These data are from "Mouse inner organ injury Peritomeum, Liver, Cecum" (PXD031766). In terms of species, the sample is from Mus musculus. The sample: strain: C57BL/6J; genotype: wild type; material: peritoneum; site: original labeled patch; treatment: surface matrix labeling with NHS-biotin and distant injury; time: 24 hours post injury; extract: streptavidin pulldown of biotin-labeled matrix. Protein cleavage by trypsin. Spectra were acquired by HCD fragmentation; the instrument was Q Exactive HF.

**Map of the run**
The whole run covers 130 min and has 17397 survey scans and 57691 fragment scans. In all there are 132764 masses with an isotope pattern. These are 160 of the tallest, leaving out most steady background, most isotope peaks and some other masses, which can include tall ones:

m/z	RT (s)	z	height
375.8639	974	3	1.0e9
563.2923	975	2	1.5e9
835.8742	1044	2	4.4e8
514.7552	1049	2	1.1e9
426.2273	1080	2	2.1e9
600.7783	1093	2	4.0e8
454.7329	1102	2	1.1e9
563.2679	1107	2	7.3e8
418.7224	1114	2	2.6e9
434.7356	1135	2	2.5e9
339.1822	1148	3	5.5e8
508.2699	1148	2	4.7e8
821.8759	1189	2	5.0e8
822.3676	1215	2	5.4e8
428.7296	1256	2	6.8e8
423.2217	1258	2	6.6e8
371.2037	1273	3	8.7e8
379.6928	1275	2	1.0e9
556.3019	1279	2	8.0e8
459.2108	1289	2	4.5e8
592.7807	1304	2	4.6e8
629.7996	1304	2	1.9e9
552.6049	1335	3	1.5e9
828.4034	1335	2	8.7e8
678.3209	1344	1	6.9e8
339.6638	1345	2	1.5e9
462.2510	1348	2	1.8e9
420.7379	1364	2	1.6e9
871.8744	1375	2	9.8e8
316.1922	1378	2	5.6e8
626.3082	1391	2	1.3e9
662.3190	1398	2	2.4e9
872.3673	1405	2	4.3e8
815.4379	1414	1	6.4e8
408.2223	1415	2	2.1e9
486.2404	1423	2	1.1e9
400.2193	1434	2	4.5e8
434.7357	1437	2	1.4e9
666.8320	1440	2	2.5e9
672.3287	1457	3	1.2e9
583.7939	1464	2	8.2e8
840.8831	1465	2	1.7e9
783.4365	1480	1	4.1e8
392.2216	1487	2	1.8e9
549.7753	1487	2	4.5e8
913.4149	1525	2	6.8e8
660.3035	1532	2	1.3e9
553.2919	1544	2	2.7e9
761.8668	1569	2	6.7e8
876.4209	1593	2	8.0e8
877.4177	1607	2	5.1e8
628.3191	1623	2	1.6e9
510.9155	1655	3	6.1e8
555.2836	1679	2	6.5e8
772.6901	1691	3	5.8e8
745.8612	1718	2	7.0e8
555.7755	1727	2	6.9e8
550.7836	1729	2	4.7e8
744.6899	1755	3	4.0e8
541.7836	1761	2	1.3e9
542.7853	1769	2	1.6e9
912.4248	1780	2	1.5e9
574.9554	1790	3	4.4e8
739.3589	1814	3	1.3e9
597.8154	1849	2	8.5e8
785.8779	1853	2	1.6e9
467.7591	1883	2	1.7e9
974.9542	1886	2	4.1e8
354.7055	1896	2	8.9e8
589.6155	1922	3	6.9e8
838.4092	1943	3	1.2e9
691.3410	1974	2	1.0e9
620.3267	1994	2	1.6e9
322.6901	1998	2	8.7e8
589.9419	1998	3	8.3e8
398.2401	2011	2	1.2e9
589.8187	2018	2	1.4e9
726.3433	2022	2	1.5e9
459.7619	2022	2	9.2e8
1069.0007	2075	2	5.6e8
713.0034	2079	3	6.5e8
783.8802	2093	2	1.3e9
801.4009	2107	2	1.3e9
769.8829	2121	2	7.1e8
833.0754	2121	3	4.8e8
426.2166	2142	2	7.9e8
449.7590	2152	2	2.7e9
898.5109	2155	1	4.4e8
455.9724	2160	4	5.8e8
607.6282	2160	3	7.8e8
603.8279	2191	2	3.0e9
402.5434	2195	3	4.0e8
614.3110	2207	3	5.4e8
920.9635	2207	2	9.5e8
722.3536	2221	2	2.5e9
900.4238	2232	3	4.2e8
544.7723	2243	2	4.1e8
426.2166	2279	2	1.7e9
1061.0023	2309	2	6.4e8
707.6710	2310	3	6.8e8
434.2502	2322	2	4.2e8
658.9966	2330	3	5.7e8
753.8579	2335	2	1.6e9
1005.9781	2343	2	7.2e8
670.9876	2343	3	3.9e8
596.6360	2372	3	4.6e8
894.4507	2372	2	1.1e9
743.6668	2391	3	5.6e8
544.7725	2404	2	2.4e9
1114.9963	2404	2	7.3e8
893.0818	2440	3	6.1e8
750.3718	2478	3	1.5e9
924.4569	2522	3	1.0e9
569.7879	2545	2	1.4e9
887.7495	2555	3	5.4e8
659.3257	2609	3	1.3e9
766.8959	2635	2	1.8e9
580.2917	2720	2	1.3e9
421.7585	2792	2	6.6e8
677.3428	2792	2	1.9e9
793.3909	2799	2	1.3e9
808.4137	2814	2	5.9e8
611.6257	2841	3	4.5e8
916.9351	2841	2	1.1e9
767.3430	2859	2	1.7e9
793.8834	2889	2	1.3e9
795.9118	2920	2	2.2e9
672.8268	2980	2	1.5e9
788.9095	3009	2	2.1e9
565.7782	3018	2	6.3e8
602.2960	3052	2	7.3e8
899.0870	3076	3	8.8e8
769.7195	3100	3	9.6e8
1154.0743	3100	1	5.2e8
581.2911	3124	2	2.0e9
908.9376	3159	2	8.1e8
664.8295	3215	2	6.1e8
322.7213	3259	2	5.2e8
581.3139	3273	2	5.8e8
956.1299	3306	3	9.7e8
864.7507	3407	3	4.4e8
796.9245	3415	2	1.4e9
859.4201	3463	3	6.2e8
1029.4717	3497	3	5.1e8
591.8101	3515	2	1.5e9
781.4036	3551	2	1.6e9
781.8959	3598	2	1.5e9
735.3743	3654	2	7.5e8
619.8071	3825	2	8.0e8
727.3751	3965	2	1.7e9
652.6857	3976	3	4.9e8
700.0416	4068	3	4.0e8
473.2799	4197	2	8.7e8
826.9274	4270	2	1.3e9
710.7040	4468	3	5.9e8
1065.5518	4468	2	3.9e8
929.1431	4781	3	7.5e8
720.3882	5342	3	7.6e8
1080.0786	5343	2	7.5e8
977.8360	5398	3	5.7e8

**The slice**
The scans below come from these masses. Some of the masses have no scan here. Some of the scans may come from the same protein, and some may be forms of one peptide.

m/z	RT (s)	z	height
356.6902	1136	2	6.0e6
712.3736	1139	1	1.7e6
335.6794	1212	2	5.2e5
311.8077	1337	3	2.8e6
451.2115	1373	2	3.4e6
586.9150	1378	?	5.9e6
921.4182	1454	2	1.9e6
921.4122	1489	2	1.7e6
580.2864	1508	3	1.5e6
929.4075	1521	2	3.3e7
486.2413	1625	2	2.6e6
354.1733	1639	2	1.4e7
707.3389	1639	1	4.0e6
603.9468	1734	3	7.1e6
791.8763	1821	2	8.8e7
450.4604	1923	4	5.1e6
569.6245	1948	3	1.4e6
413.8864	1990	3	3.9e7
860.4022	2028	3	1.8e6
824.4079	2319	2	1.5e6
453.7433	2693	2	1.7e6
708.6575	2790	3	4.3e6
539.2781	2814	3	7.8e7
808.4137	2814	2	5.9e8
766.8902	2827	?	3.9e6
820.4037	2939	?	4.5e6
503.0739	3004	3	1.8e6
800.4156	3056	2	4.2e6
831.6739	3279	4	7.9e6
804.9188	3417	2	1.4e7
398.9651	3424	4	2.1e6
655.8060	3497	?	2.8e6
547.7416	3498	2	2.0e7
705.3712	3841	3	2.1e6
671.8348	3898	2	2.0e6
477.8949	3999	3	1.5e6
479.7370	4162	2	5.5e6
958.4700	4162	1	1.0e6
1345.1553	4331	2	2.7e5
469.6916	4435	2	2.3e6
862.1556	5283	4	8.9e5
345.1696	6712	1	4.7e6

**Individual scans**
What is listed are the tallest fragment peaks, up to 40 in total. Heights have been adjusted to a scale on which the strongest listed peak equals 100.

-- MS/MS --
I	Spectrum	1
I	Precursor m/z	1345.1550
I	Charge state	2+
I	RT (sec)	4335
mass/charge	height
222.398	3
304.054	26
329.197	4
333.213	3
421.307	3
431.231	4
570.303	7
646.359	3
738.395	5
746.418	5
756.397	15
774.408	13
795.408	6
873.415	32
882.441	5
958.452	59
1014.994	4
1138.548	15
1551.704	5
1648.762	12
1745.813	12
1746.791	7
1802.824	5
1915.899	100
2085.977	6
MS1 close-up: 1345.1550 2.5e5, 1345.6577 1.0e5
Interpretation: GFTGLQGLP(ox)GPPGPSGDQGASGPAGPSGPR, probability 0.40; another sequence or form, probability 0.60
Labelled peaks:
- y22, 1915.899
- y22(2+), 958.452
- y20(2+), 873.415
- y13, 1138.548
- b8-18, 756.397
- b8, 774.408
- y19, 1648.762
- y20, 1745.813
- y6, 570.303
- y9, 795.408
- y24, 2085.977
- y8, 738.395
- y21, 1802.824
- y18, 1551.704
- y10, 882.441
- a8, 746.418
- y23(2+), 1014.994
- y3, 329.197

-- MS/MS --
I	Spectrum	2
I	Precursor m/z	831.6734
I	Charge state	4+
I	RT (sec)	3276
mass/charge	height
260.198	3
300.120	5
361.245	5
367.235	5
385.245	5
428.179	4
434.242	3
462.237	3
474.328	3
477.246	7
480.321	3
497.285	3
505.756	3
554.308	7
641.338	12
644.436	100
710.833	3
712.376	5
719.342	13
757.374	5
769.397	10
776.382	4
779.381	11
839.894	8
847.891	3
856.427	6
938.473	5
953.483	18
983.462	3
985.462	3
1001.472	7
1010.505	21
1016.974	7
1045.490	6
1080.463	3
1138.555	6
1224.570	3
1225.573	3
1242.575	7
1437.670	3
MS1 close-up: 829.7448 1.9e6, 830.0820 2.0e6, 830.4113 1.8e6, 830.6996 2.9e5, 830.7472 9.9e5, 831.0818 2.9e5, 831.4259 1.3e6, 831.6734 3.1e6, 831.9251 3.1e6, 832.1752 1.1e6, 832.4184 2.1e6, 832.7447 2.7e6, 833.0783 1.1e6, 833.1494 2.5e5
Interpretation: GLKGHRGFTGLQ(deam)GLPGPPGPSGDQGASGPAGPSGPR at M+1, probability 0.35; GLKGHRGFTGLQGLPGPPGPSGDQ(deam)GASGPAGPSGPR at M+1, probability 0.10; GLKGHRGFTGLQGLPGPPGPSGDQGASGPAGPSGPR at M+2, probability 0.10; another sequence or form, probability 0.45
The 1 Da shift has two readings: isotope or deamidation.
Labelled peaks under the best match:
- y12, 1010.505
- y11, 953.483
- y7, 641.338
- y11(2+), 477.246
- b11-17(2+), 554.308
- y13, 1138.555
- y12(2+), 505.756

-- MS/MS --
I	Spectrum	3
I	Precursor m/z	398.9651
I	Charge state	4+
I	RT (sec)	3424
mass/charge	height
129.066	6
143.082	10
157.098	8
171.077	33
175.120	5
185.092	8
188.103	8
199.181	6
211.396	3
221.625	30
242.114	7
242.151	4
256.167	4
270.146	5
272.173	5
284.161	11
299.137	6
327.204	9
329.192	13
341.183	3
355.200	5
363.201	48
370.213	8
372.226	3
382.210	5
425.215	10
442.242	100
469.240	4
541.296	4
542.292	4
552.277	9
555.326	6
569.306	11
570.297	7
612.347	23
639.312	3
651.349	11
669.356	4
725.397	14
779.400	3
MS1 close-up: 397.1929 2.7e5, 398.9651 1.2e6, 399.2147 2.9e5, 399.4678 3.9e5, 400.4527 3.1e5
Interpretation: GATGLP(ox)GVAGAP(ox)GLP(ox)GPR, probability 0.70; another sequence or form, probability 0.30
Labelled peaks:
- y4, 442.242
- y7(2+), 363.201
- internal-P(ox)G, 171.077
- y4(2+), 221.625
- y6, 612.347
- y7, 725.397
- y3, 329.192
- internal-GLP(ox), 284.161
- b8-18, 651.349
- internal-P(ox)G-28, 143.082
- y4-17, 425.215
- b7-18, 552.277
- internal-GV, 157.098
- internal-AP(ox), 185.092
- internal-GAP(ox), 242.114
- b2, 129.066
- y5, 555.326
- internal-GAP(ox)G, 299.137
- y1, 175.120
- y2, 272.173
- internal-P(ox)GV, 270.146
- internal-AP(ox)GL, 355.200
- b5-18, 382.210
- b8, 669.356
- internal-P(ox)GVAGA, 469.240
- internal-GLP(ox)G, 341.183
- b10-18, 779.400

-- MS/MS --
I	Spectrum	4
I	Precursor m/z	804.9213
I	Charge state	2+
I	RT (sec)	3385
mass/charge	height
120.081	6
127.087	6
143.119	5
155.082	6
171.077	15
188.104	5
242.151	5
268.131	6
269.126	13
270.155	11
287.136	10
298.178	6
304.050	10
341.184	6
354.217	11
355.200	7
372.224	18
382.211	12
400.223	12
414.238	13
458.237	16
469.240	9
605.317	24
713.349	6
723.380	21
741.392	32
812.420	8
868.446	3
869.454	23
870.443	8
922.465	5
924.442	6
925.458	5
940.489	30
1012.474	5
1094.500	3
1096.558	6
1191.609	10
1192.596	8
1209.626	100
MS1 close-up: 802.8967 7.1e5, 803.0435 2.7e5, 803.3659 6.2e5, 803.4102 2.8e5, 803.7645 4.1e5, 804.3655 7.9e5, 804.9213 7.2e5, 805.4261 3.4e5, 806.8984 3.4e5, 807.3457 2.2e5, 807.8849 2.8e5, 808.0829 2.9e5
Interpretation: GATGLP(ox)GVAGAP(ox)GLP(ox)GP(ox)R, probability 0.40; another sequence or form, probability 0.60
Labelled peaks:
- y13, 1209.626
- y7, 741.392
- y10, 940.489
- y13(2+), 605.317
- y9, 869.454
- a5, 372.224
- y4, 458.237
- internal-P(ox)G, 171.077
- b4-18, 269.126
- b5-18, 382.211
- b5, 400.223
- y2-18, 270.155
- b4, 287.136
- internal-P(ox)GVAGA, 469.240
- y13-17, 1192.596
- internal-AP(ox)GL, 355.200
- internal-GLP(ox)G, 341.184

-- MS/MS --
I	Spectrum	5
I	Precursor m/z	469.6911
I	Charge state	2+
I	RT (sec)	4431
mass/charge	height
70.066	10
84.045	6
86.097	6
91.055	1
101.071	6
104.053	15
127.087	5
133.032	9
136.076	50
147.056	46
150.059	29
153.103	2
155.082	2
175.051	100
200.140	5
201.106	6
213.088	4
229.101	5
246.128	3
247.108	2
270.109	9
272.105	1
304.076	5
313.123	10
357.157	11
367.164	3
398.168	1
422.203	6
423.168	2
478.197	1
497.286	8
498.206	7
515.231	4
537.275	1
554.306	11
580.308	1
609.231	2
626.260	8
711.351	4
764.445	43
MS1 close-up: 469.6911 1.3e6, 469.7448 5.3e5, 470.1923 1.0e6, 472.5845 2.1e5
Interpretation: GPDPMQYM, probability 0.99
Labelled peaks:
- immonium Y, 136.076
- y1, 150.059
- immonium M, 104.053
- y2, 313.123
- immonium P, 70.066
- b3, 270.109
- b6, 626.260
- b5, 498.206
- immonium Q-17, 84.045
- immonium Q, 101.071
- a2, 127.087
- b4, 367.164
- b2, 155.082
- b6-17, 609.231

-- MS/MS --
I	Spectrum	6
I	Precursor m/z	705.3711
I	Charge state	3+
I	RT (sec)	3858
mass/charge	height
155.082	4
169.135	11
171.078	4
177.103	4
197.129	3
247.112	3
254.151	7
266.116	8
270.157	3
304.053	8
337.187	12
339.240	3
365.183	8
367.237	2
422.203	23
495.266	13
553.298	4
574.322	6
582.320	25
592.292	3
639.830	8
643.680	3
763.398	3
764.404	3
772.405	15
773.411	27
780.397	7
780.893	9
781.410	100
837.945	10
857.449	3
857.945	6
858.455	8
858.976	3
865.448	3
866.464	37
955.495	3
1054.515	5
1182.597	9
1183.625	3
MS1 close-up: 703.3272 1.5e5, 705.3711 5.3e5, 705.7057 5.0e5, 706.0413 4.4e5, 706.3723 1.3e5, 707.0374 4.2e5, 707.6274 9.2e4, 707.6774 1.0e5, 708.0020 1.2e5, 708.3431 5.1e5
Interpretation: EGPVGLP(ox)GIDGRP(ox)GPIGPAGP(ox)R, probability 0.15; EGPVGLP(ox)GIDGRP(ox)GPIGP(ox)AGPR, probability 0.10; EGPVGLP(ox)GIDGRP(ox)GP(ox)IGPAGPR, probability 0.10; another sequence or form, probability 0.65
The fragments leave the site open.
Labelled peaks under the best match:
- y16(2+), 781.410
- y18(2+), 866.464
- y12(2+), 582.320
- b5-18, 422.203
- y16-18(2+), 772.405
- internal-PV-28, 169.135
- y17(2+), 837.945
- y13(2+), 639.830
- b4-18, 365.183
- b3-18, 266.116
- internal-GPV, 254.151
- y18-17(2+), 857.945
- b6, 553.298
- internal-GP, 155.082
- internal-P(ox)G, 171.078
- b16-17(2+), 764.404
- y2-18, 270.157
- internal-PV, 197.129
- y18-18(2+), 857.449
- internal-PVGL, 367.237

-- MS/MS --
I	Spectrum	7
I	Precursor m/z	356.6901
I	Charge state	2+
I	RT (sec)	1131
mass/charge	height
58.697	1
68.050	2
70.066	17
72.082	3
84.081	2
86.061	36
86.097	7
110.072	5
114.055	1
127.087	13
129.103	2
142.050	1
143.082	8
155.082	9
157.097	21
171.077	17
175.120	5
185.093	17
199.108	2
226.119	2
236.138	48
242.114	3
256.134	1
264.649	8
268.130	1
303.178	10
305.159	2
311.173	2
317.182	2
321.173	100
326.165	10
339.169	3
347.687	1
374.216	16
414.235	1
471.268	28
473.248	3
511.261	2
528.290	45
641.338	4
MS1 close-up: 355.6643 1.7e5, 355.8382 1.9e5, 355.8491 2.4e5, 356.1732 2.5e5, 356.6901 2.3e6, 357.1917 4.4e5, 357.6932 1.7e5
Interpretation: PSGPAGAR, probability 0.98
Labelled peaks:
- y5(2+), 236.138
- y6, 528.290
- y5, 471.268
- a2, 157.097
- immonium P, 70.066
- b2, 185.093
- y4, 374.216
- internal-GP-28, 127.087
- y3, 303.178
- internal-GP, 155.082
- y6(2+), 264.649
- y1, 175.120
- b4, 339.169
- b3, 242.114
- a4, 311.173
- internal-GPA, 226.119
- y6-17, 511.261
- precursor-18(2+), 347.687
- y6-17(2+), 256.134

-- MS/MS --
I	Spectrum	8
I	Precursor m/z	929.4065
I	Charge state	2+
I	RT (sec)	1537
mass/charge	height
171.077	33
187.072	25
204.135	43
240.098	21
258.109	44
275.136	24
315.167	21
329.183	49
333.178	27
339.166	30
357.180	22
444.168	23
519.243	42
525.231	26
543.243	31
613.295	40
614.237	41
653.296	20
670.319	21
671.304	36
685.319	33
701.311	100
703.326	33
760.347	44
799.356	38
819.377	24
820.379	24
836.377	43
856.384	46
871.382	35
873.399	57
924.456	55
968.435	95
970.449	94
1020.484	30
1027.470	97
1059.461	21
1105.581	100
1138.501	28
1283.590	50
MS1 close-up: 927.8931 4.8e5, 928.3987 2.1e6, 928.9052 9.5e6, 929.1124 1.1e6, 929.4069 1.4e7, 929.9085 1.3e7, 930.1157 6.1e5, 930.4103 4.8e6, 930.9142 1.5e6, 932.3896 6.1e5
Interpretation: unassigned

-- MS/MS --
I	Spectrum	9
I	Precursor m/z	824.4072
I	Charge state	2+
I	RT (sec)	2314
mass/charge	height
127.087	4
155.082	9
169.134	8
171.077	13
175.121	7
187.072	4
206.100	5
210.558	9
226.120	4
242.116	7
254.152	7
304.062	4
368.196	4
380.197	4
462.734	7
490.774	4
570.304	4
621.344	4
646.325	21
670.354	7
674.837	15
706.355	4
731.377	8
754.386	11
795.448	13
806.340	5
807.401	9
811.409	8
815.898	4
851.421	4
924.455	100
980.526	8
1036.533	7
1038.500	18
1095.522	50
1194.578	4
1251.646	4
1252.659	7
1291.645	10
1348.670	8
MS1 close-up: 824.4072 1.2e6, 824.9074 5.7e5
Interpretation: GELGPVGNP(ox)GP(ox)AGP(ox)AGPR, probability 0.35; GELGPVGNP(ox)GP(ox)AGPAGP(ox)R, probability 0.35; another sequence or form, probability 0.30
The fragments leave the site open.
Labelled peaks under the best match:
- y10, 924.455
- y12, 1095.522
- y14(2+), 646.325
- y11, 1038.500
- y15(2+), 674.837
- internal-P(ox)G, 171.077
- y8, 754.386
- y14, 1291.645
- internal-GP, 155.082
- y9, 811.409
- y15, 1348.670
- y16(2+), 731.377
- y10(2+), 462.734
- internal-GP(ox)A, 242.116
- y1, 175.121
- internal-GPV, 254.152
- internal-PVGN, 368.196
- y6, 570.304
- precursor-17(2+), 815.898
- b2, 187.072
- y13, 1194.578
- internal-GP-28, 127.087
- b8-18, 706.355
- internal-AGP, 226.120

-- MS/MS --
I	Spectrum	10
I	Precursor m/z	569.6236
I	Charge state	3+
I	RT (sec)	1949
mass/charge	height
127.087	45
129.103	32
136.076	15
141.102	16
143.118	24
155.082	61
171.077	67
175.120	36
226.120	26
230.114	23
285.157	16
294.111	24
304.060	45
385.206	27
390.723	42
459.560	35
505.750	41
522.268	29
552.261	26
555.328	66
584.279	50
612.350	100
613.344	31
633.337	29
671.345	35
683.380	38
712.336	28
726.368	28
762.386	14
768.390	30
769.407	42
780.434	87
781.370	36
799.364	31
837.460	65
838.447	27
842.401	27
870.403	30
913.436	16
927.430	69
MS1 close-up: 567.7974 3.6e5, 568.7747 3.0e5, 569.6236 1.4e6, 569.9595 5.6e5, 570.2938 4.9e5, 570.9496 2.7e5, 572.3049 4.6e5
Interpretation: RGSPGEAGSAGPAGPP(ox)GLR, probability 0.65; another sequence or form, probability 0.35
Labelled peaks:
- y6, 612.350
- y8, 780.434
- b11, 927.430
- internal-P(ox)G, 171.077
- y5, 555.328
- y9, 837.460
- internal-PG, 155.082
- b6, 584.279
- internal-PG-28, 127.087
- y8(2+), 390.723
- y7, 683.380
- b9-18, 781.370
- y1, 175.120
- b9, 799.364
- b10, 870.403
- b8, 712.336
- internal-AGP, 226.120

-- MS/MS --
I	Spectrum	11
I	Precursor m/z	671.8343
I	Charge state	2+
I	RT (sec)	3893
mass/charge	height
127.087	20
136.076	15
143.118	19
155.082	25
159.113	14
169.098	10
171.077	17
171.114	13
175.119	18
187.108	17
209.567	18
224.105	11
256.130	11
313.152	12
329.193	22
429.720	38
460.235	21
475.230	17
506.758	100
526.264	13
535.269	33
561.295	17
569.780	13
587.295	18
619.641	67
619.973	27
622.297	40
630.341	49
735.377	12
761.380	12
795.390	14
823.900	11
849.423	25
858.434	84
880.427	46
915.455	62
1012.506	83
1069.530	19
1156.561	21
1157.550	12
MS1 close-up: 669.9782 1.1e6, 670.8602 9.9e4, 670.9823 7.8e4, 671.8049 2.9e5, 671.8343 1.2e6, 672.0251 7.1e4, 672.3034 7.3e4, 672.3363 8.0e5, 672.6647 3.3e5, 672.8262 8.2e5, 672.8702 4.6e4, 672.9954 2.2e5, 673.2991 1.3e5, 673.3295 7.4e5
Interpretation: VSSGPGPMGLMGPR, probability 0.99
Labelled peaks:
- y10(2+), 506.758
- y8, 858.434
- y10, 1012.506
- y9, 915.455
- y6, 630.341
- y13(2+), 622.297
- y8(2+), 429.720
- y11(2+), 535.269
- internal-GP, 155.082
- y3, 329.193
- y4, 460.235
- y12, 1156.561
- internal-GP-28, 127.087
- y11, 1069.530
- internal-GL-28, 143.118
- y1, 175.119
- b2, 187.108
- a2, 159.113
- y12-18(2+), 569.780
- internal-GL, 171.114
- y7, 761.380
- b4-18, 313.152
- b3-18, 256.130
- b2-18, 169.098

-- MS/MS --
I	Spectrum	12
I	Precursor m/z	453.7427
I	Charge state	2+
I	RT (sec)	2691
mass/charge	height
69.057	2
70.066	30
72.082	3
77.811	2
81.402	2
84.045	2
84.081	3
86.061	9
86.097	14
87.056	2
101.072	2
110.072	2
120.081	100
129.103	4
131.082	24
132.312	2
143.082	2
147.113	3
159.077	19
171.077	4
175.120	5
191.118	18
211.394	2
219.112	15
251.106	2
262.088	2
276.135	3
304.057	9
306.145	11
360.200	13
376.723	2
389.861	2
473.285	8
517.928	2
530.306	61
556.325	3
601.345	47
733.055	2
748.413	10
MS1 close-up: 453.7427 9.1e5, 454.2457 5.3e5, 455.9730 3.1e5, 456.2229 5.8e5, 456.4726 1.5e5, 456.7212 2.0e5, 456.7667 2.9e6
Interpretation: SAFAGLGQR, probability 0.99
Labelled peaks:
- immonium F, 120.081
- y5, 530.306
- y6, 601.345
- a2, 131.082
- b2, 159.077
- internal-AF-28, 191.118
- internal-AF, 219.112
- immonium L/I, 86.097
- y3, 360.200
- b3, 306.145
- y7, 748.413
- y4, 473.285
- y1, 175.120
- internal-FAG, 276.135
- immonium Q, 101.072
- immonium Q-17, 84.045

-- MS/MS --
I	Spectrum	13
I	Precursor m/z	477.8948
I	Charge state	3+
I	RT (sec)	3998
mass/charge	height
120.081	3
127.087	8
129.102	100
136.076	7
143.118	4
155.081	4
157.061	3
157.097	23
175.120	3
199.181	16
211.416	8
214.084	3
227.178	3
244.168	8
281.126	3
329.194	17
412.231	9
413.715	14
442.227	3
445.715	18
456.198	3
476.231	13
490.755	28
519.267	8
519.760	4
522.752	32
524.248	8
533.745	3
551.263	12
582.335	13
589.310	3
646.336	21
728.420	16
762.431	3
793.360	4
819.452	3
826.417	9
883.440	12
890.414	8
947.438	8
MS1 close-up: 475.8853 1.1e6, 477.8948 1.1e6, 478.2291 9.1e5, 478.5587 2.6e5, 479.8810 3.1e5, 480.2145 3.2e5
Compared with scan 11, the neutral mass is about 89.01 Da heavier. Shared peaks include that scan's y1 and y3. Shifted by that mass, divided by the ion's charge: that scan's y8 to 947.438 (y9 here), y10(2+) to 551.263 (y11(2+) here).
Interpretation: GVSSGPGPM(ox)GLM(ox)GPR, probability 0.99
Labelled peaks:
- a2, 129.102
- y10(2+), 522.752
- y10-64(2+), 490.755
- b2, 157.097
- y6, 646.336
- y8(2+), 445.715
- y3, 329.194
- y8-64(2+), 413.715
- y6-64, 582.335
- y4, 476.231
- y11(2+), 551.263
- y9-64, 883.440
- y4-64, 412.231
- y9, 947.438
- y8, 890.414
- b7-18, 524.248
- internal-GP-28, 127.087
- y11-64(2+), 519.267
- y7, 793.360
- internal-GP, 155.081
- y5, 589.310
- y1, 175.120

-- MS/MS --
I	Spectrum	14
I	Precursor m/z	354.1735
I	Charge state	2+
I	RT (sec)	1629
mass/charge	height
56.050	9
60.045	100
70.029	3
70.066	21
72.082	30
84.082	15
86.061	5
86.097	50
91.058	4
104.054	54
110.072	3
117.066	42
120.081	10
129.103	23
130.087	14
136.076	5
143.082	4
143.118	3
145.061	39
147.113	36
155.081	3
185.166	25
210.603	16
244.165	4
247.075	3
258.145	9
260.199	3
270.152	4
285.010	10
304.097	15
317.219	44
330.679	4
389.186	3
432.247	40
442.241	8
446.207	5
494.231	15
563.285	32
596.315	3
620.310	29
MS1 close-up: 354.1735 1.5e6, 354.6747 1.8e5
Interpretation: SGMDGLK, probability 0.99
Labelled peaks:
- a1, 60.045
- immonium M, 104.054
- immonium L/I, 86.097
- y3, 317.219
- a2, 117.066
- y4, 432.247
- b2, 145.061
- y1, 147.113
- y5, 563.285
- y6, 620.310
- y1-18, 129.103
- internal-GMD, 304.097
- immonium K-17, 84.082
- y1-17, 130.087
- y2, 260.199
- internal-MD, 247.075

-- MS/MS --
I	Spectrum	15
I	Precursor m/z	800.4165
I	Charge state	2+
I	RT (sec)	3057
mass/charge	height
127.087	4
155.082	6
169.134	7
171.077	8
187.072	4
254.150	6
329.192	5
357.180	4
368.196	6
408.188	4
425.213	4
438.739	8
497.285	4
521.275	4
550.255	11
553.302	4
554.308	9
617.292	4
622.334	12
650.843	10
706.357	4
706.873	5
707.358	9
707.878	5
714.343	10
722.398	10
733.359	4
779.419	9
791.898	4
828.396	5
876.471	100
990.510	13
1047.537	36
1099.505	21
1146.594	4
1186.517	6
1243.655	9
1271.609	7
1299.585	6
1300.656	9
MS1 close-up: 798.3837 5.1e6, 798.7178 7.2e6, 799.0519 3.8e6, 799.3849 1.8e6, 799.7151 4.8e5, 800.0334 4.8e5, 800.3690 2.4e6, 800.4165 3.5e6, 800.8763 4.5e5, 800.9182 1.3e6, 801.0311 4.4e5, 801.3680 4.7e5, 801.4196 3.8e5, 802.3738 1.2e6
Interpretation: GELGPVGNPGPAGPAGPR, probability 0.99
Labelled peaks:
- y10, 876.471
- y12, 1047.537
- y11, 990.510
- y14(2+), 622.334
- y8, 722.398
- y15(2+), 650.843
- y9, 779.419
- y14, 1243.655
- y6, 554.308
- y10(2+), 438.739
- internal-GP, 155.082
- internal-PVGN, 368.196
- internal-GPV, 254.150
- y3, 329.192
- b8-18, 706.357
- b2, 187.072
- b6, 553.302
- b4, 357.180
- y5, 497.285
- y13, 1146.594
- internal-GP-28, 127.087
- precursor-17(2+), 791.898

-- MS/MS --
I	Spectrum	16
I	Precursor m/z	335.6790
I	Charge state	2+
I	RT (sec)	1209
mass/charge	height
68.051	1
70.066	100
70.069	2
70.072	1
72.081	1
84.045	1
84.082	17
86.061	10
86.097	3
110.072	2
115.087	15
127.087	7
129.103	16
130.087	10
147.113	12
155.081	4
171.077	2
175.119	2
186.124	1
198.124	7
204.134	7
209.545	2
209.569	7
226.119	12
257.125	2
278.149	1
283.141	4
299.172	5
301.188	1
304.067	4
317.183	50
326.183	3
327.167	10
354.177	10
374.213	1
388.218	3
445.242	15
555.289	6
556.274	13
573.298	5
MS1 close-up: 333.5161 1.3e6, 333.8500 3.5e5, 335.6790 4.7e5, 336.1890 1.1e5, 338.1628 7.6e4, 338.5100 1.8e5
Interpretation: GPAGSPGK, probability 0.80; PGAGSPGK, probability 0.15
These differ by one swap of neighbours.
Labelled peaks under the best match:
- immonium P, 70.066
- immonium K-17, 84.082
- y1-18, 129.103
- y5, 445.242
- b3, 226.119
- y1, 147.113
- precursor-17(2+), 327.167
- y1-17, 130.087
- y2, 204.134
- a2, 127.087
- a3, 198.124
- b2, 155.081
- b4, 283.141
- y4, 388.218
- y3, 301.188
- y2-18, 186.124

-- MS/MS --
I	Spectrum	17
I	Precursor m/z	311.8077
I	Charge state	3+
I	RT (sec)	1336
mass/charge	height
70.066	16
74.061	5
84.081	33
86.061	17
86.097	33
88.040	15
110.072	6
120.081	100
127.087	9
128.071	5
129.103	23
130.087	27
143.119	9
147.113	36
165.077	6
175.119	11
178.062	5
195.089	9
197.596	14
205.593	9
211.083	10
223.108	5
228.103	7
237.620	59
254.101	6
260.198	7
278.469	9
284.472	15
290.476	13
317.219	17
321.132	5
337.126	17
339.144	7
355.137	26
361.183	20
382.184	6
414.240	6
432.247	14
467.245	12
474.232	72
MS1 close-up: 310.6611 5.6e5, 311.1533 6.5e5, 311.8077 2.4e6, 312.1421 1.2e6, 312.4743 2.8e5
Relative to scan 14, this peptide measures about 226.07 Da heavier. The peaks in common include that scan's y1, y2, y3 and y4.
Interpretation: GH(ox)SGM(ox)DGLK, probability 0.60; another sequence or form, probability 0.40
Labelled peaks:
- y1, 147.113
- immonium K-17, 84.081
- immonium L/I, 86.097
- y1-17, 130.087
- b4, 355.137
- y1-18, 129.103
- b4-18, 337.126
- y3, 317.219
- immonium D, 88.040
- y4, 432.247
- precursor-64(3+), 290.476
- b2, 211.083
- y2, 260.198
- immonium H, 110.072
- y4-18, 414.240
- y1(2+), 74.061

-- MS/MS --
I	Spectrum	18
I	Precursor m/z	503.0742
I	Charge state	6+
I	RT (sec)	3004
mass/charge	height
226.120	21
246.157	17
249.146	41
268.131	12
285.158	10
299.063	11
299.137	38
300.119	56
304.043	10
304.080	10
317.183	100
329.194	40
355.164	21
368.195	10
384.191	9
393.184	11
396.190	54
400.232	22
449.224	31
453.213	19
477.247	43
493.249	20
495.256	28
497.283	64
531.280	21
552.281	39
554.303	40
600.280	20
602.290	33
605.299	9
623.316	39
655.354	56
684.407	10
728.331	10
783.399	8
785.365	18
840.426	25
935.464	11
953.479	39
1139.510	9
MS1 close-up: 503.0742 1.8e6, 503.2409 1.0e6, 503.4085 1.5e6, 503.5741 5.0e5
Interpretation: GPP(ox)GAVGAP(ox)GPQGFQGPAGEP(ox)GEP(ox)GQTGPAGPR, probability 0.30; another sequence or form, probability 0.70
Labelled peaks:
- y5, 497.283
- internal-GEP(ox), 300.119
- y7, 655.354
- b5, 396.190
- y10(2+), 477.247
- y5(2+), 249.146
- y6, 554.303
- y3, 329.194
- b8, 623.316
- y10, 953.479
- b7, 552.281
- internal-P(ox)GQ, 299.137
- b6, 495.256
- y9, 840.426
- y4, 400.232
- internal-PQ, 226.120
- internal-PAGE, 355.164
- internal-P(ox)GPQGF, 600.280
- internal-P(ox)GPQG, 453.213
- b3, 268.131
- y10-18, 935.464
- a5, 368.195
- internal-GAVG, 285.158
- y24(2+), 1139.510
- b8-18, 605.299
- internal-QTGP, 384.191
- y8, 783.399

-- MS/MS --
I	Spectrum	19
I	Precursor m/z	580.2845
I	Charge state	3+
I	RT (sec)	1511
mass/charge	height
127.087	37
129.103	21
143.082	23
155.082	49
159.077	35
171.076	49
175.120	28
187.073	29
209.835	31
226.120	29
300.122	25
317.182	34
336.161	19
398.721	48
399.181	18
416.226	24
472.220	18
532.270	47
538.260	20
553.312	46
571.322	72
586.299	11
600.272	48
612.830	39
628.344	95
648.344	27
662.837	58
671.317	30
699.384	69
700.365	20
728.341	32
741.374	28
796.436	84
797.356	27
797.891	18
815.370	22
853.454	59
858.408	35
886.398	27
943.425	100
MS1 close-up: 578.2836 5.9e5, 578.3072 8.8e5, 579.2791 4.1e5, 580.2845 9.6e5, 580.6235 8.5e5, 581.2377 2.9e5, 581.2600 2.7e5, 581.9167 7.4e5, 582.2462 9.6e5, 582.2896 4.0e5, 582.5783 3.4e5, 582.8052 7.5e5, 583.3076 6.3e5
Interpretation: RGSP(ox)GEAGSAGPAGP(ox)P(ox)GLR, probability 0.35; another sequence or form, probability 0.65
Labelled peaks:
- b11, 943.425
- y6, 628.344
- y8, 796.436
- y5, 571.322
- y7, 699.384
- y9, 853.454
- internal-P(ox)G, 171.076
- internal-GP, 155.082
- y8(2+), 398.721
- b6, 600.272
- internal-GP-28, 127.087
- a10, 858.408
- internal-SA, 159.077
- b8, 728.341
- b7, 671.317
- internal-GE, 187.073
- internal-AGP, 226.120
- y1, 175.120
- b9-18, 797.356
- b10, 886.398
- internal-P(ox)GE, 300.122
- internal-P(ox)G-28, 143.082
- b9, 815.370
- b7(2+), 336.161
- b9-18(2+), 399.181
- b11(2+), 472.220

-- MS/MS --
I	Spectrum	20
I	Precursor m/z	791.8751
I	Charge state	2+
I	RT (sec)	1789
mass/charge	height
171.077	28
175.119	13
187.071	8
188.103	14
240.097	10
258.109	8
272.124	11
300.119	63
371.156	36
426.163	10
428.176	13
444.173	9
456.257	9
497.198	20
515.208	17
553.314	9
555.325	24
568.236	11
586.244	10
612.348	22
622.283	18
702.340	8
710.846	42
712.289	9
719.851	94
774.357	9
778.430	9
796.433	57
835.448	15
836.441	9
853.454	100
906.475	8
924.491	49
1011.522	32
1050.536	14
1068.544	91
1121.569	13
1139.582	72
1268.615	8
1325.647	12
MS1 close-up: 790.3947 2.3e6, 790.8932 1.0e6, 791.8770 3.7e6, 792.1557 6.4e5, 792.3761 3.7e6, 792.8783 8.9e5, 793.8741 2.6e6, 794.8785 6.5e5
Interpretation: GSP(ox)GEAGSAGP(ox)AGPP(ox)GLR, probability 0.70; another sequence or form, probability 0.30
Labelled peaks:
- y9, 853.454
- y16(2+), 719.851
- y12, 1068.544
- y13, 1139.582
- internal-P(ox)GE, 300.119
- y8, 796.433
- y10, 924.491
- y16-18(2+), 710.846
- internal-P(ox)GEA, 371.156
- y11, 1011.522
- internal-P(ox)G, 171.077
- y5, 555.325
- y6, 612.348
- b6-18, 497.198
- b6, 515.208
- y12-18, 1050.536
- y1, 175.119
- internal-P(ox)GEAG, 428.176
- y13-18, 1121.569
- y15, 1325.647
- b5-18, 426.163
- b3-18, 240.097
- b5, 444.173
- b9-18, 712.289
- y14, 1268.615
- internal-GE, 187.071
- b3, 258.109

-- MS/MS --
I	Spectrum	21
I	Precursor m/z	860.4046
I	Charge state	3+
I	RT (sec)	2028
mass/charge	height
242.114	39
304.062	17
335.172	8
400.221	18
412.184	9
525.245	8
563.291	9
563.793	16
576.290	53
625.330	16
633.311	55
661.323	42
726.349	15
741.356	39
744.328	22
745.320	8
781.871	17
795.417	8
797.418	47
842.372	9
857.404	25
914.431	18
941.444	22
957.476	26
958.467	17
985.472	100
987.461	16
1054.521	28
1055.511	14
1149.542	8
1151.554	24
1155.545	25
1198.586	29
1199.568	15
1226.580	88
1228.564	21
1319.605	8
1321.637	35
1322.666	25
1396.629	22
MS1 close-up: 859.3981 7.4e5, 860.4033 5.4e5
Interpretation: GDRGETGALGAP(ox)GAP(ox)GP(ox)P(ox)GSP(ox)GPAGP(ox)TGK, probability 0.25; GDRGETGALGAP(ox)GAP(ox)GP(ox)P(ox)GSP(ox)GP(ox)AGPTGK, probability 0.10; another sequence or form, probability 0.65
The fragments leave the site open.
Labelled peaks under the best match:
- b11, 985.472
- b14, 1226.580
- b15-18(2+), 661.323
- y17(2+), 741.356
- internal-GAP(ox), 242.114
- b15-18, 1321.637
- a14, 1198.586
- y11, 957.476
- b9, 857.404
- b13, 1155.545
- b16, 1396.629
- b8, 744.328
- b10, 914.431
- y4-18, 400.221
- y7-18, 625.330
- internal-P(ox)GAP(ox)G, 412.184

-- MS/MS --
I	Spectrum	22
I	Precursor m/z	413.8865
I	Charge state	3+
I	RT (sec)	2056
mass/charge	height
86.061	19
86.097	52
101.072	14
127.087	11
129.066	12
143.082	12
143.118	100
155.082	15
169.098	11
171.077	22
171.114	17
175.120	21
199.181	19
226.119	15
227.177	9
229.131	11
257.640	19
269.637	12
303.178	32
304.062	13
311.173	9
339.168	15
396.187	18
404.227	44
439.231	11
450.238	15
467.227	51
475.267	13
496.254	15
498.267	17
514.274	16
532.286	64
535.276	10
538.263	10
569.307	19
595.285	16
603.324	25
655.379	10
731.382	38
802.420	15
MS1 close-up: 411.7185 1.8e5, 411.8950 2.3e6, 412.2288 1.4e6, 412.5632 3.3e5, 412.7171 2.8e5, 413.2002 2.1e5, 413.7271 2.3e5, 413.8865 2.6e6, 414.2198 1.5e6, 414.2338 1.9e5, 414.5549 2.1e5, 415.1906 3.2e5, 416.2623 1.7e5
Interpretation: GIP(ox)GPAGAAGATGAR, probability 0.70; another sequence or form, probability 0.30
Labelled peaks:
- a2, 143.118
- y6, 532.286
- immonium L/I, 86.097
- internal-P(ox)GPAGA, 467.227
- y4, 404.227
- y9, 731.382
- y3, 303.178
- y7, 603.324
- internal-P(ox)G, 171.077
- y1, 175.120
- y6-18(2+), 257.640
- internal-P(ox)GPAG, 396.187
- b2, 171.114
- y6-18, 514.274
- internal-P(ox)GPA, 339.168
- internal-GP, 155.082
- y11(2+), 450.238
- internal-GPA, 226.119
- y10, 802.420
- internal-AG-28, 101.072
- y5, 475.267
- internal-AG, 129.066
- internal-AA, 143.082
- internal-PA, 169.098
- y2-17, 229.131
- internal-GP-28, 127.087
- y13(2+), 535.276

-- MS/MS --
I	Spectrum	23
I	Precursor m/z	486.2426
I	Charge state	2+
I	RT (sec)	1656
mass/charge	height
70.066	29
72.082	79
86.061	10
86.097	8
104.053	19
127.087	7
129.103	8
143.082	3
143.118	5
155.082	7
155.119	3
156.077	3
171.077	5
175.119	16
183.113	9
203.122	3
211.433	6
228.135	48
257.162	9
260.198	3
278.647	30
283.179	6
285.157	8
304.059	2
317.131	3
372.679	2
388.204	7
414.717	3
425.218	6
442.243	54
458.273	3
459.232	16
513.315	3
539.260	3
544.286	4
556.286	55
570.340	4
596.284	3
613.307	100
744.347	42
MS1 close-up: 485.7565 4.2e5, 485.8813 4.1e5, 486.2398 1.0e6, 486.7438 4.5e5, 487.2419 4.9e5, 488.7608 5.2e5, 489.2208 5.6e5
Interpretation: AGVMGPP(ox)GNR, probability 0.70; another sequence or form, probability 0.30
Labelled peaks:
- y6, 613.307
- immonium V, 72.082
- y5, 556.286
- b3, 228.135
- y7, 744.347
- y5(2+), 278.647
- immonium P, 70.066
- immonium M, 104.053
- y1, 175.119
- y4, 459.232
- internal-GP-28, 127.087
- internal-GP, 155.082
- internal-P(ox)G, 171.077
- y5-17, 539.260
- y6-17, 596.284
- internal-P(ox)G-28, 143.082
- y7(2+), 372.679

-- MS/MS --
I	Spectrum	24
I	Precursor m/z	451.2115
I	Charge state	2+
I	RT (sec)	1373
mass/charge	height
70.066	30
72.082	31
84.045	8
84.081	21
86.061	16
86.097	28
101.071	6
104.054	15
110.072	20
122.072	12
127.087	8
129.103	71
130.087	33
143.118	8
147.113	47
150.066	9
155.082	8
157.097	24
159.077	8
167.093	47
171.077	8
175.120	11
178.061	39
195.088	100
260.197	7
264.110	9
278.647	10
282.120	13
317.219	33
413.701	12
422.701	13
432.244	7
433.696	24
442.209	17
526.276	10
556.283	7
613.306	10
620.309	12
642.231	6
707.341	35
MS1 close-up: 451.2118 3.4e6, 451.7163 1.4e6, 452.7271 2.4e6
Relative to scan 14, this peptide measures about 194.08 Da heavier. The peaks in common include scan 14's y1, y2, y3, y4 and y6.
Interpretation: GHSGMDGLK, probability 0.99
Labelled peaks:
- b2, 195.088
- y1-18, 129.103
- y1, 147.113
- a2, 167.093
- y7, 707.341
- y1-17, 130.087
- y3, 317.219
- immonium L/I, 86.097
- immonium K-17, 84.081
- immonium H, 110.072
- precursor-18(2+), 442.209
- immonium M, 104.054
- b3, 282.120
- y8(2+), 422.701
- y6, 620.309
- y8-18(2+), 413.701
- b3-18, 264.110
- y2, 260.197
- y4, 432.244
- b7, 642.231

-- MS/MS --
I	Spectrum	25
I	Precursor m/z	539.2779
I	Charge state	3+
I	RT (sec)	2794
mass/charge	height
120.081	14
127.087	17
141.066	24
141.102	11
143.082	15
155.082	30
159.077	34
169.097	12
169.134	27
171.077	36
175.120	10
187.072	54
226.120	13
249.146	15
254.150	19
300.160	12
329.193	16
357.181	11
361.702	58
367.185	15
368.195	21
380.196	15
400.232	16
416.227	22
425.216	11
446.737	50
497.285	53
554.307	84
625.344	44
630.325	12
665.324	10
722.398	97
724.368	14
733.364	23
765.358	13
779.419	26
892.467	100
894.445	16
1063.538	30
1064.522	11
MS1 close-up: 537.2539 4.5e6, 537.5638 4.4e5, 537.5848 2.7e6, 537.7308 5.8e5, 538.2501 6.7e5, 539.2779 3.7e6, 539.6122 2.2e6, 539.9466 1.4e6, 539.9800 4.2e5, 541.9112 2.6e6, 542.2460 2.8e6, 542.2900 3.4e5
Against scan 15, this peptide measures about 15.99 Da heavier. Shared peaks include scan 15's b2, b4, y3, y5, y6, y8 and y9. Moved by the same mass, divided by the ion's charge: scan 15's y10 to 892.467, y10(2+) to 446.737, y12 to 1063.538, y14(2+) to 630.325.
Interpretation: GELGPVGNP(ox)GPAGPAGPR, probability 0.90
Labelled peaks:
- y10, 892.467
- y8, 722.398
- y6, 554.307
- y8(2+), 361.702
- b2, 187.072
- y5, 497.285
- y10(2+), 446.737
- y7, 625.344
- internal-P(ox)G, 171.077
- a2, 159.077
- internal-GP, 155.082
- y12, 1063.538
- y9, 779.419
- internal-PVGN, 368.195
- internal-GPV, 254.150
- internal-GP-28, 127.087
- y3, 329.193
- y4, 400.232
- y5(2+), 249.146
- internal-P(ox)G-28, 143.082
- b8, 724.368
- internal-GPA, 226.120
- y14(2+), 630.325
- internal-PA, 169.097
- b3, 300.160
- internal-PA-28, 141.102
- b4, 357.181
- y1, 175.120

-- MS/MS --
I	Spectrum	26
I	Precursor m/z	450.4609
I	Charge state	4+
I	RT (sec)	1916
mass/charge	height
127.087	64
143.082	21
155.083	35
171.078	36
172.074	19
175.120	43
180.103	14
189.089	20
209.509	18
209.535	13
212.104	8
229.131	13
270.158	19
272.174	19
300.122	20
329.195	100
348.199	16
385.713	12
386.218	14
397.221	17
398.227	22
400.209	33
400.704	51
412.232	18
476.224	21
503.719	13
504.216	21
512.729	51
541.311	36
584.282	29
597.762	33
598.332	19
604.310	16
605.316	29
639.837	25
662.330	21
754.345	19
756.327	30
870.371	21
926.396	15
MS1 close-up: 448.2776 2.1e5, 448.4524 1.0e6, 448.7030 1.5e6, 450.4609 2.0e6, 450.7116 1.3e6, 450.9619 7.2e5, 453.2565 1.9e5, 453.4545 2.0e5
Interpretation: unknown

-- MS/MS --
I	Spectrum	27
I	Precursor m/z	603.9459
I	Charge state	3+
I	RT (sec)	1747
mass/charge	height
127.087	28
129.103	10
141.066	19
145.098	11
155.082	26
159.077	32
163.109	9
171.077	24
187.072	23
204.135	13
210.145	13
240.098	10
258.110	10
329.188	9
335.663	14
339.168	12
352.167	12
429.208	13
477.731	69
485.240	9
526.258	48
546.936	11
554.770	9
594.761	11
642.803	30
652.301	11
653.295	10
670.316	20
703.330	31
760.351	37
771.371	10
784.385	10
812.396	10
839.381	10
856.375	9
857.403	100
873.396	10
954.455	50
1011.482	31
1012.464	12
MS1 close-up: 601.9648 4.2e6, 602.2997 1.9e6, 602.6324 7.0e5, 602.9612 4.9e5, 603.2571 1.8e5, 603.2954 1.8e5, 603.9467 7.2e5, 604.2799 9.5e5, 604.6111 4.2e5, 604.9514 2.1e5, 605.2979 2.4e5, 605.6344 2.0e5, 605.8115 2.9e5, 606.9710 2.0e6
Interpretation: GEP(ox)GSVGAQGPPGPSGEEGK, probability 0.35; another sequence or form, probability 0.65
Labelled peaks:
- y9, 857.403
- y10(2+), 477.731
- y10, 954.455
- y8, 760.351
- a2, 159.077
- y7, 703.330
- y11, 1011.482
- internal-GP-28, 127.087
- internal-GP, 155.082
- internal-P(ox)G, 171.077
- b2, 187.072
- y2, 204.135
- y9(2+), 429.208
- internal-PGPS, 339.168
- y7(2+), 352.167
- y1-18, 129.103
- b8-18, 653.295
- internal-P(ox)GS-18, 240.098
- internal-P(ox)GS, 258.110
- y18(2+), 812.396
- b10, 856.375
- internal-P(ox)GSVGA, 485.240

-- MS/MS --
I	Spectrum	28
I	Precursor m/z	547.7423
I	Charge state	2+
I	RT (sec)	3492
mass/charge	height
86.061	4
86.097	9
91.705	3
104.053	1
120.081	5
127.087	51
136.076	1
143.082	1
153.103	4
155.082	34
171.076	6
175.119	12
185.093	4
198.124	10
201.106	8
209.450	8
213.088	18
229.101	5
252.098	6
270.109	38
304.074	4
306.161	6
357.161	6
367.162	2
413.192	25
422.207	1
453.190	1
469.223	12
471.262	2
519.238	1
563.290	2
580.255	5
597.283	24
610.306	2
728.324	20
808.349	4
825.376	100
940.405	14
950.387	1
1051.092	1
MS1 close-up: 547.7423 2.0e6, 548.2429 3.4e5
Against scan 5, the neutral mass is about 156.10 Da heavier. Shared peaks include scan 5's b2, b3 and b4. Shifted by that mass: that scan's y1 to 306.161 (y2 here), y2 to 469.223 (y3 here).
Interpretation: GPDPMQYMR, probability 0.99
Labelled peaks:
- y6, 825.376
- a2, 127.087
- b3, 270.109
- b2, 155.082
- y6(2+), 413.192
- y4, 597.283
- y5, 728.324
- internal-PD, 213.088
- y7, 940.405
- y1, 175.119
- y3, 469.223
- internal-PM-28, 201.106
- y2, 306.161
- b3-18, 252.098
- internal-PMQ, 357.161
- internal-PM, 229.101
- y4-17, 580.255
- internal-PD-28, 185.093
- y6-17, 808.349
- b4, 367.162
- immonium M, 104.053
- immonium Y, 136.076

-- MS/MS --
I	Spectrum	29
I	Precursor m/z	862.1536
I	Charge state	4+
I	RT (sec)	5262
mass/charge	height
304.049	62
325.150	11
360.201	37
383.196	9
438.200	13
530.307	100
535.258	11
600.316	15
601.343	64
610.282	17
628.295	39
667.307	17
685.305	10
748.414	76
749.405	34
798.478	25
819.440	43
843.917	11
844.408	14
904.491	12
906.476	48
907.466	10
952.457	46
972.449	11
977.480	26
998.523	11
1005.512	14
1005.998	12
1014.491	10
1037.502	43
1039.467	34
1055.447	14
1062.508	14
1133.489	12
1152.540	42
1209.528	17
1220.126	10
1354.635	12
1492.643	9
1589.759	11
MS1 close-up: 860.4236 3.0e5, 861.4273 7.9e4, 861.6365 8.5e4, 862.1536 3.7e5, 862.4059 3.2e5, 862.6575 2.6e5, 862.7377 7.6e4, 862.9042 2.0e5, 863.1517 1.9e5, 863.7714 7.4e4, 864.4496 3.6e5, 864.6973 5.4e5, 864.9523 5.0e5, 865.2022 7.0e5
Interpretation: SGETGPVGPP(ox)GSP(ox)GP(ox)P(ox)GPP(ox)GPP(ox)GPGIDMSAFAGLGQR, probability 0.30; another sequence or form, probability 0.70
Labelled peaks:
- y5, 530.307
- y7, 748.414
- y6, 601.343
- y9, 906.476
- y10, 1037.502
- y8, 819.440
- b13, 1152.540
- b7, 628.295
- y3, 360.201
- b12, 1039.467
- y20(2+), 977.480
- b14, 1209.528
- b8-18, 667.307
- b7-18, 610.282
- y22(2+), 1062.508
- internal-P(ox)GPP(ox)G, 438.200
- y21(2+), 1005.998
- y17(2+), 843.917
- internal-GPP(ox)G, 325.150
- y16, 1589.759
- b8, 685.305
- b17, 1492.643

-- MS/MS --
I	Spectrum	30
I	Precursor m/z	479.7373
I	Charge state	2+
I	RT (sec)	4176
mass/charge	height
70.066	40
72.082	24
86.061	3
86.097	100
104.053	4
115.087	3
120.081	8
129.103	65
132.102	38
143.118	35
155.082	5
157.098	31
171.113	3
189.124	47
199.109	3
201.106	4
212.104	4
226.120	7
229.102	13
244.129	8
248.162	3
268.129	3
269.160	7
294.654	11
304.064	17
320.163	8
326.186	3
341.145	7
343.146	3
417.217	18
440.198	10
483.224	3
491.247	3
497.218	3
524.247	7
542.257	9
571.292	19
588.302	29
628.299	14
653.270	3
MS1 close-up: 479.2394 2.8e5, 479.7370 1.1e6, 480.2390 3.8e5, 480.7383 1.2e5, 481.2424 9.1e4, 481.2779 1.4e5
Against scan 13, the neutral mass is about 473.20 Da lighter. The peaks in common include scan 13's b2. Shifted by that mass: that scan's y7 to 320.163 (y3 here), y8 to 417.217 (y4 here).
Interpretation: GVSSGPGPMGL, probability 0.99
Labelled peaks:
- immonium L/I, 86.097
- a2, 129.103
- y2, 189.124
- immonium P, 70.066
- y1, 132.102
- b2, 157.098
- immonium V, 72.082
- y6, 571.292
- y4, 417.217
- internal-PM, 229.102
- internal-PGPMG, 440.198
- b7, 542.257
- y3, 320.163
- b3, 244.129
- b3-18, 226.120
- b7-18, 524.247
- internal-GP, 155.082
- internal-PM-28, 201.106
- immonium M, 104.053
- internal-GPG, 212.104
- y2-18, 171.113
- internal-GPMG, 343.146

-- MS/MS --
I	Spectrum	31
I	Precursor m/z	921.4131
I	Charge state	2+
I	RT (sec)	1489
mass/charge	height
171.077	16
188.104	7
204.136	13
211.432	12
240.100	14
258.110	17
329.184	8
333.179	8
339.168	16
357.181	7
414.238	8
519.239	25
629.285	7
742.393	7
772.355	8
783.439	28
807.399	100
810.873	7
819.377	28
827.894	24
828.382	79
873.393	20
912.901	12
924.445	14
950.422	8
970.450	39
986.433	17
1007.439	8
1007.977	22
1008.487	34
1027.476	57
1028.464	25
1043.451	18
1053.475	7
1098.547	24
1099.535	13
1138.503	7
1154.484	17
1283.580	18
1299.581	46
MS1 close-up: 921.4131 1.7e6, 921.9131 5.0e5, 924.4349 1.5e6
Interpretation: GEP(ox)GSVGAQGP(ox)P(ox)GPSGEEGK, probability 0.35; another sequence or form, probability 0.65
Labelled peaks:
- y18(2+), 828.382
- y14, 1299.581
- y18-18(2+), 819.377
- y5, 519.239
- y9, 873.393
- y11, 1043.451
- internal-P(ox)GS, 258.110
- y12-17, 1154.484
- y10, 986.433
- internal-P(ox)GS-18, 240.100
- y2, 204.136
- precursor-17(2+), 912.901
- y3, 333.179

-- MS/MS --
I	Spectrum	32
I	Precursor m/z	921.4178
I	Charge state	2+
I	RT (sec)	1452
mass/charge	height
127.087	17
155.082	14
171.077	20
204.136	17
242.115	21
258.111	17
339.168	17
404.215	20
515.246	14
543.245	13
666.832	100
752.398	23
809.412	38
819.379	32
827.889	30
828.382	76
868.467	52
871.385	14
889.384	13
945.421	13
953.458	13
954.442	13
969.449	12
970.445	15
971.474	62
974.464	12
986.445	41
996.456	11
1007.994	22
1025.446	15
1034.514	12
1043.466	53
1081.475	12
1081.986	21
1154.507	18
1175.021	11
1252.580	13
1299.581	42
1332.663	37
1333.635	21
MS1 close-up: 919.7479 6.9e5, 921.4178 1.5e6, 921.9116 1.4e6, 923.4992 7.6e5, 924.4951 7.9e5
Interpretation: GEP(ox)GSVGAQGPP(ox)GP(ox)SGEEGK, probability 0.35; another sequence or form, probability 0.65
Labelled peaks:
- y18(2+), 828.382
- y11, 1043.466
- y14, 1299.581
- y10, 986.445
- y18-18(2+), 819.379
- y12-17, 1154.507
- y2, 204.136
- internal-P(ox)GS, 258.111
- y11-18, 1025.446
- y9-18, 871.385
- a6, 515.246
- b6, 543.245
- y9, 889.384

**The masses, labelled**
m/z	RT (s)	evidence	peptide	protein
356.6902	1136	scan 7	PSGPAGAR	Col2a1
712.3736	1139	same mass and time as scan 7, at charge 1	PSGPAGAR	Col2a1
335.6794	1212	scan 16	GPAGSPGK (uncertain)	Col1a2, if the peptide is right
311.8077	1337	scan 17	GH(ox)SGM(ox)DGLK (uncertain)	Col1a2, if the peptide is right
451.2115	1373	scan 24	GHSGMDGLK	Col1a2
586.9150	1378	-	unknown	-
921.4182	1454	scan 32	GEP(ox)GSVGAQGPP(ox)GP(ox)SGEEGK (only a guess)	Col1a2, if the peptide is right
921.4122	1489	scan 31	GEP(ox)GSVGAQGP(ox)P(ox)GPSGEEGK (only a guess)	Col1a2, if the peptide is right
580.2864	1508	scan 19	RGSP(ox)GEAGSAGPAGP(ox)P(ox)GLR (only a guess)	Col1a2, if the peptide is right
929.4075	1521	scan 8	unknown	-
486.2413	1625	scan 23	AGVMGPP(ox)GNR (uncertain)	Col1a2, if the peptide is right
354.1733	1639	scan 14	SGMDGLK	Col1a2
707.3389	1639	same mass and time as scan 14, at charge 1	SGMDGLK	Col1a2
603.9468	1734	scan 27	GEP(ox)GSVGAQGPPGPSGEEGK (only a guess)	Col1a2, if the peptide is right
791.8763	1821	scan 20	GSP(ox)GEAGSAGP(ox)AGPP(ox)GLR (uncertain)	Col1a2, if the peptide is right
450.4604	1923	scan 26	unknown	-
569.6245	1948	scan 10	RGSPGEAGSAGPAGPP(ox)GLR (uncertain)	Col1a2, if the peptide is right
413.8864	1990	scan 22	GIP(ox)GPAGAAGATGAR (uncertain)	Col1a2, if the peptide is right
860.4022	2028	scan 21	GDRGETGALGAP(ox)GAP(ox)GP(ox)P(ox)GSP(ox)GPAGP(ox)TGK (only a guess)	Col2a1, if the peptide is right
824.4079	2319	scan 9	GELGPVGNP(ox)GP(ox)AGP(ox)AGPR (only a guess)	Col1a2, if the peptide is right
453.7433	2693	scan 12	SAFAGLGQR	Col2a1
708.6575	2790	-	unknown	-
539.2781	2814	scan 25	GELGPVGNP(ox)GPAGPAGPR	Col1a2
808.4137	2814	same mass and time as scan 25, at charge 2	GELGPVGNP(ox)GPAGPAGPR	Col1a2
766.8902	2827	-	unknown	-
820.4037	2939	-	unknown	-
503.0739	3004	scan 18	GPP(ox)GAVGAP(ox)GPQGFQGPAGEP(ox)GEP(ox)GQTGPAGPR (only a guess)	Col1a2, if the peptide is right
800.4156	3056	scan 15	GELGPVGNPGPAGPAGPR	Col1a2
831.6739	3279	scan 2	GLKGHRGFTGLQ(deam)GLPGPPGPSGDQGASGPAGPSGPR at M+1 (only a guess)	Col2a1, if the peptide is right
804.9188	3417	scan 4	GATGLP(ox)GVAGAP(ox)GLP(ox)GP(ox)R (only a guess)	Col1a2, if the peptide is right
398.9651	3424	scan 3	GATGLP(ox)GVAGAP(ox)GLP(ox)GPR (uncertain)	Col1a2, if the peptide is right
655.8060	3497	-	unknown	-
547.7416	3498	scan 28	GPDPMQYMR	Col2a1
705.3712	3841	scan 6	EGPVGLP(ox)GIDGRP(ox)GPIGPAGP(ox)R (only a guess)	Col1a2, if the peptide is right
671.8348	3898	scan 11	VSSGPGPMGLMGPR	Col1a2
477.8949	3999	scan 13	GVSSGPGPM(ox)GLM(ox)GPR	Col1a2
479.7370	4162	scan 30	GVSSGPGPMGL	Col1a2
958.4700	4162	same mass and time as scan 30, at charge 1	GVSSGPGPMGL	Col1a2
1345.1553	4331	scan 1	GFTGLQGLP(ox)GPPGPSGDQGASGPAGPSGPR (only a guess)	Col2a1, if the peptide is right
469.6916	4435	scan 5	GPDPMQYM	Col2a1
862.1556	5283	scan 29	SGETGPVGPP(ox)GSP(ox)GP(ox)P(ox)GPP(ox)GPP(ox)GPGIDMSAFAGLGQR (only a guess)	Col2a1, if the peptide is right
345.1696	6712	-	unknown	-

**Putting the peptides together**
- Scans 5, 7, 12 and 28: 4 peptides of Collagen alpha-1(II) chain (Col2a1, P28481). These scans cover residues 1099-1106, 1221-1229 and 1232-1240 of its 1487 residues. Scans 1, 2, 21 and 29 may belong here too.
- Scans 11, 13, 14, 15, 24, 25 and 30: 6 peptides of Collagen alpha-2(I) chain (Col1a2, Q01149). These scans cover residues 91-105, 187-195 and 271-288 of its 1372 residues. Scans 3, 4, 6, 9, 10, 16, 17, 18, 19, 20, 22, 23, 27, 31 and 32 may belong here too.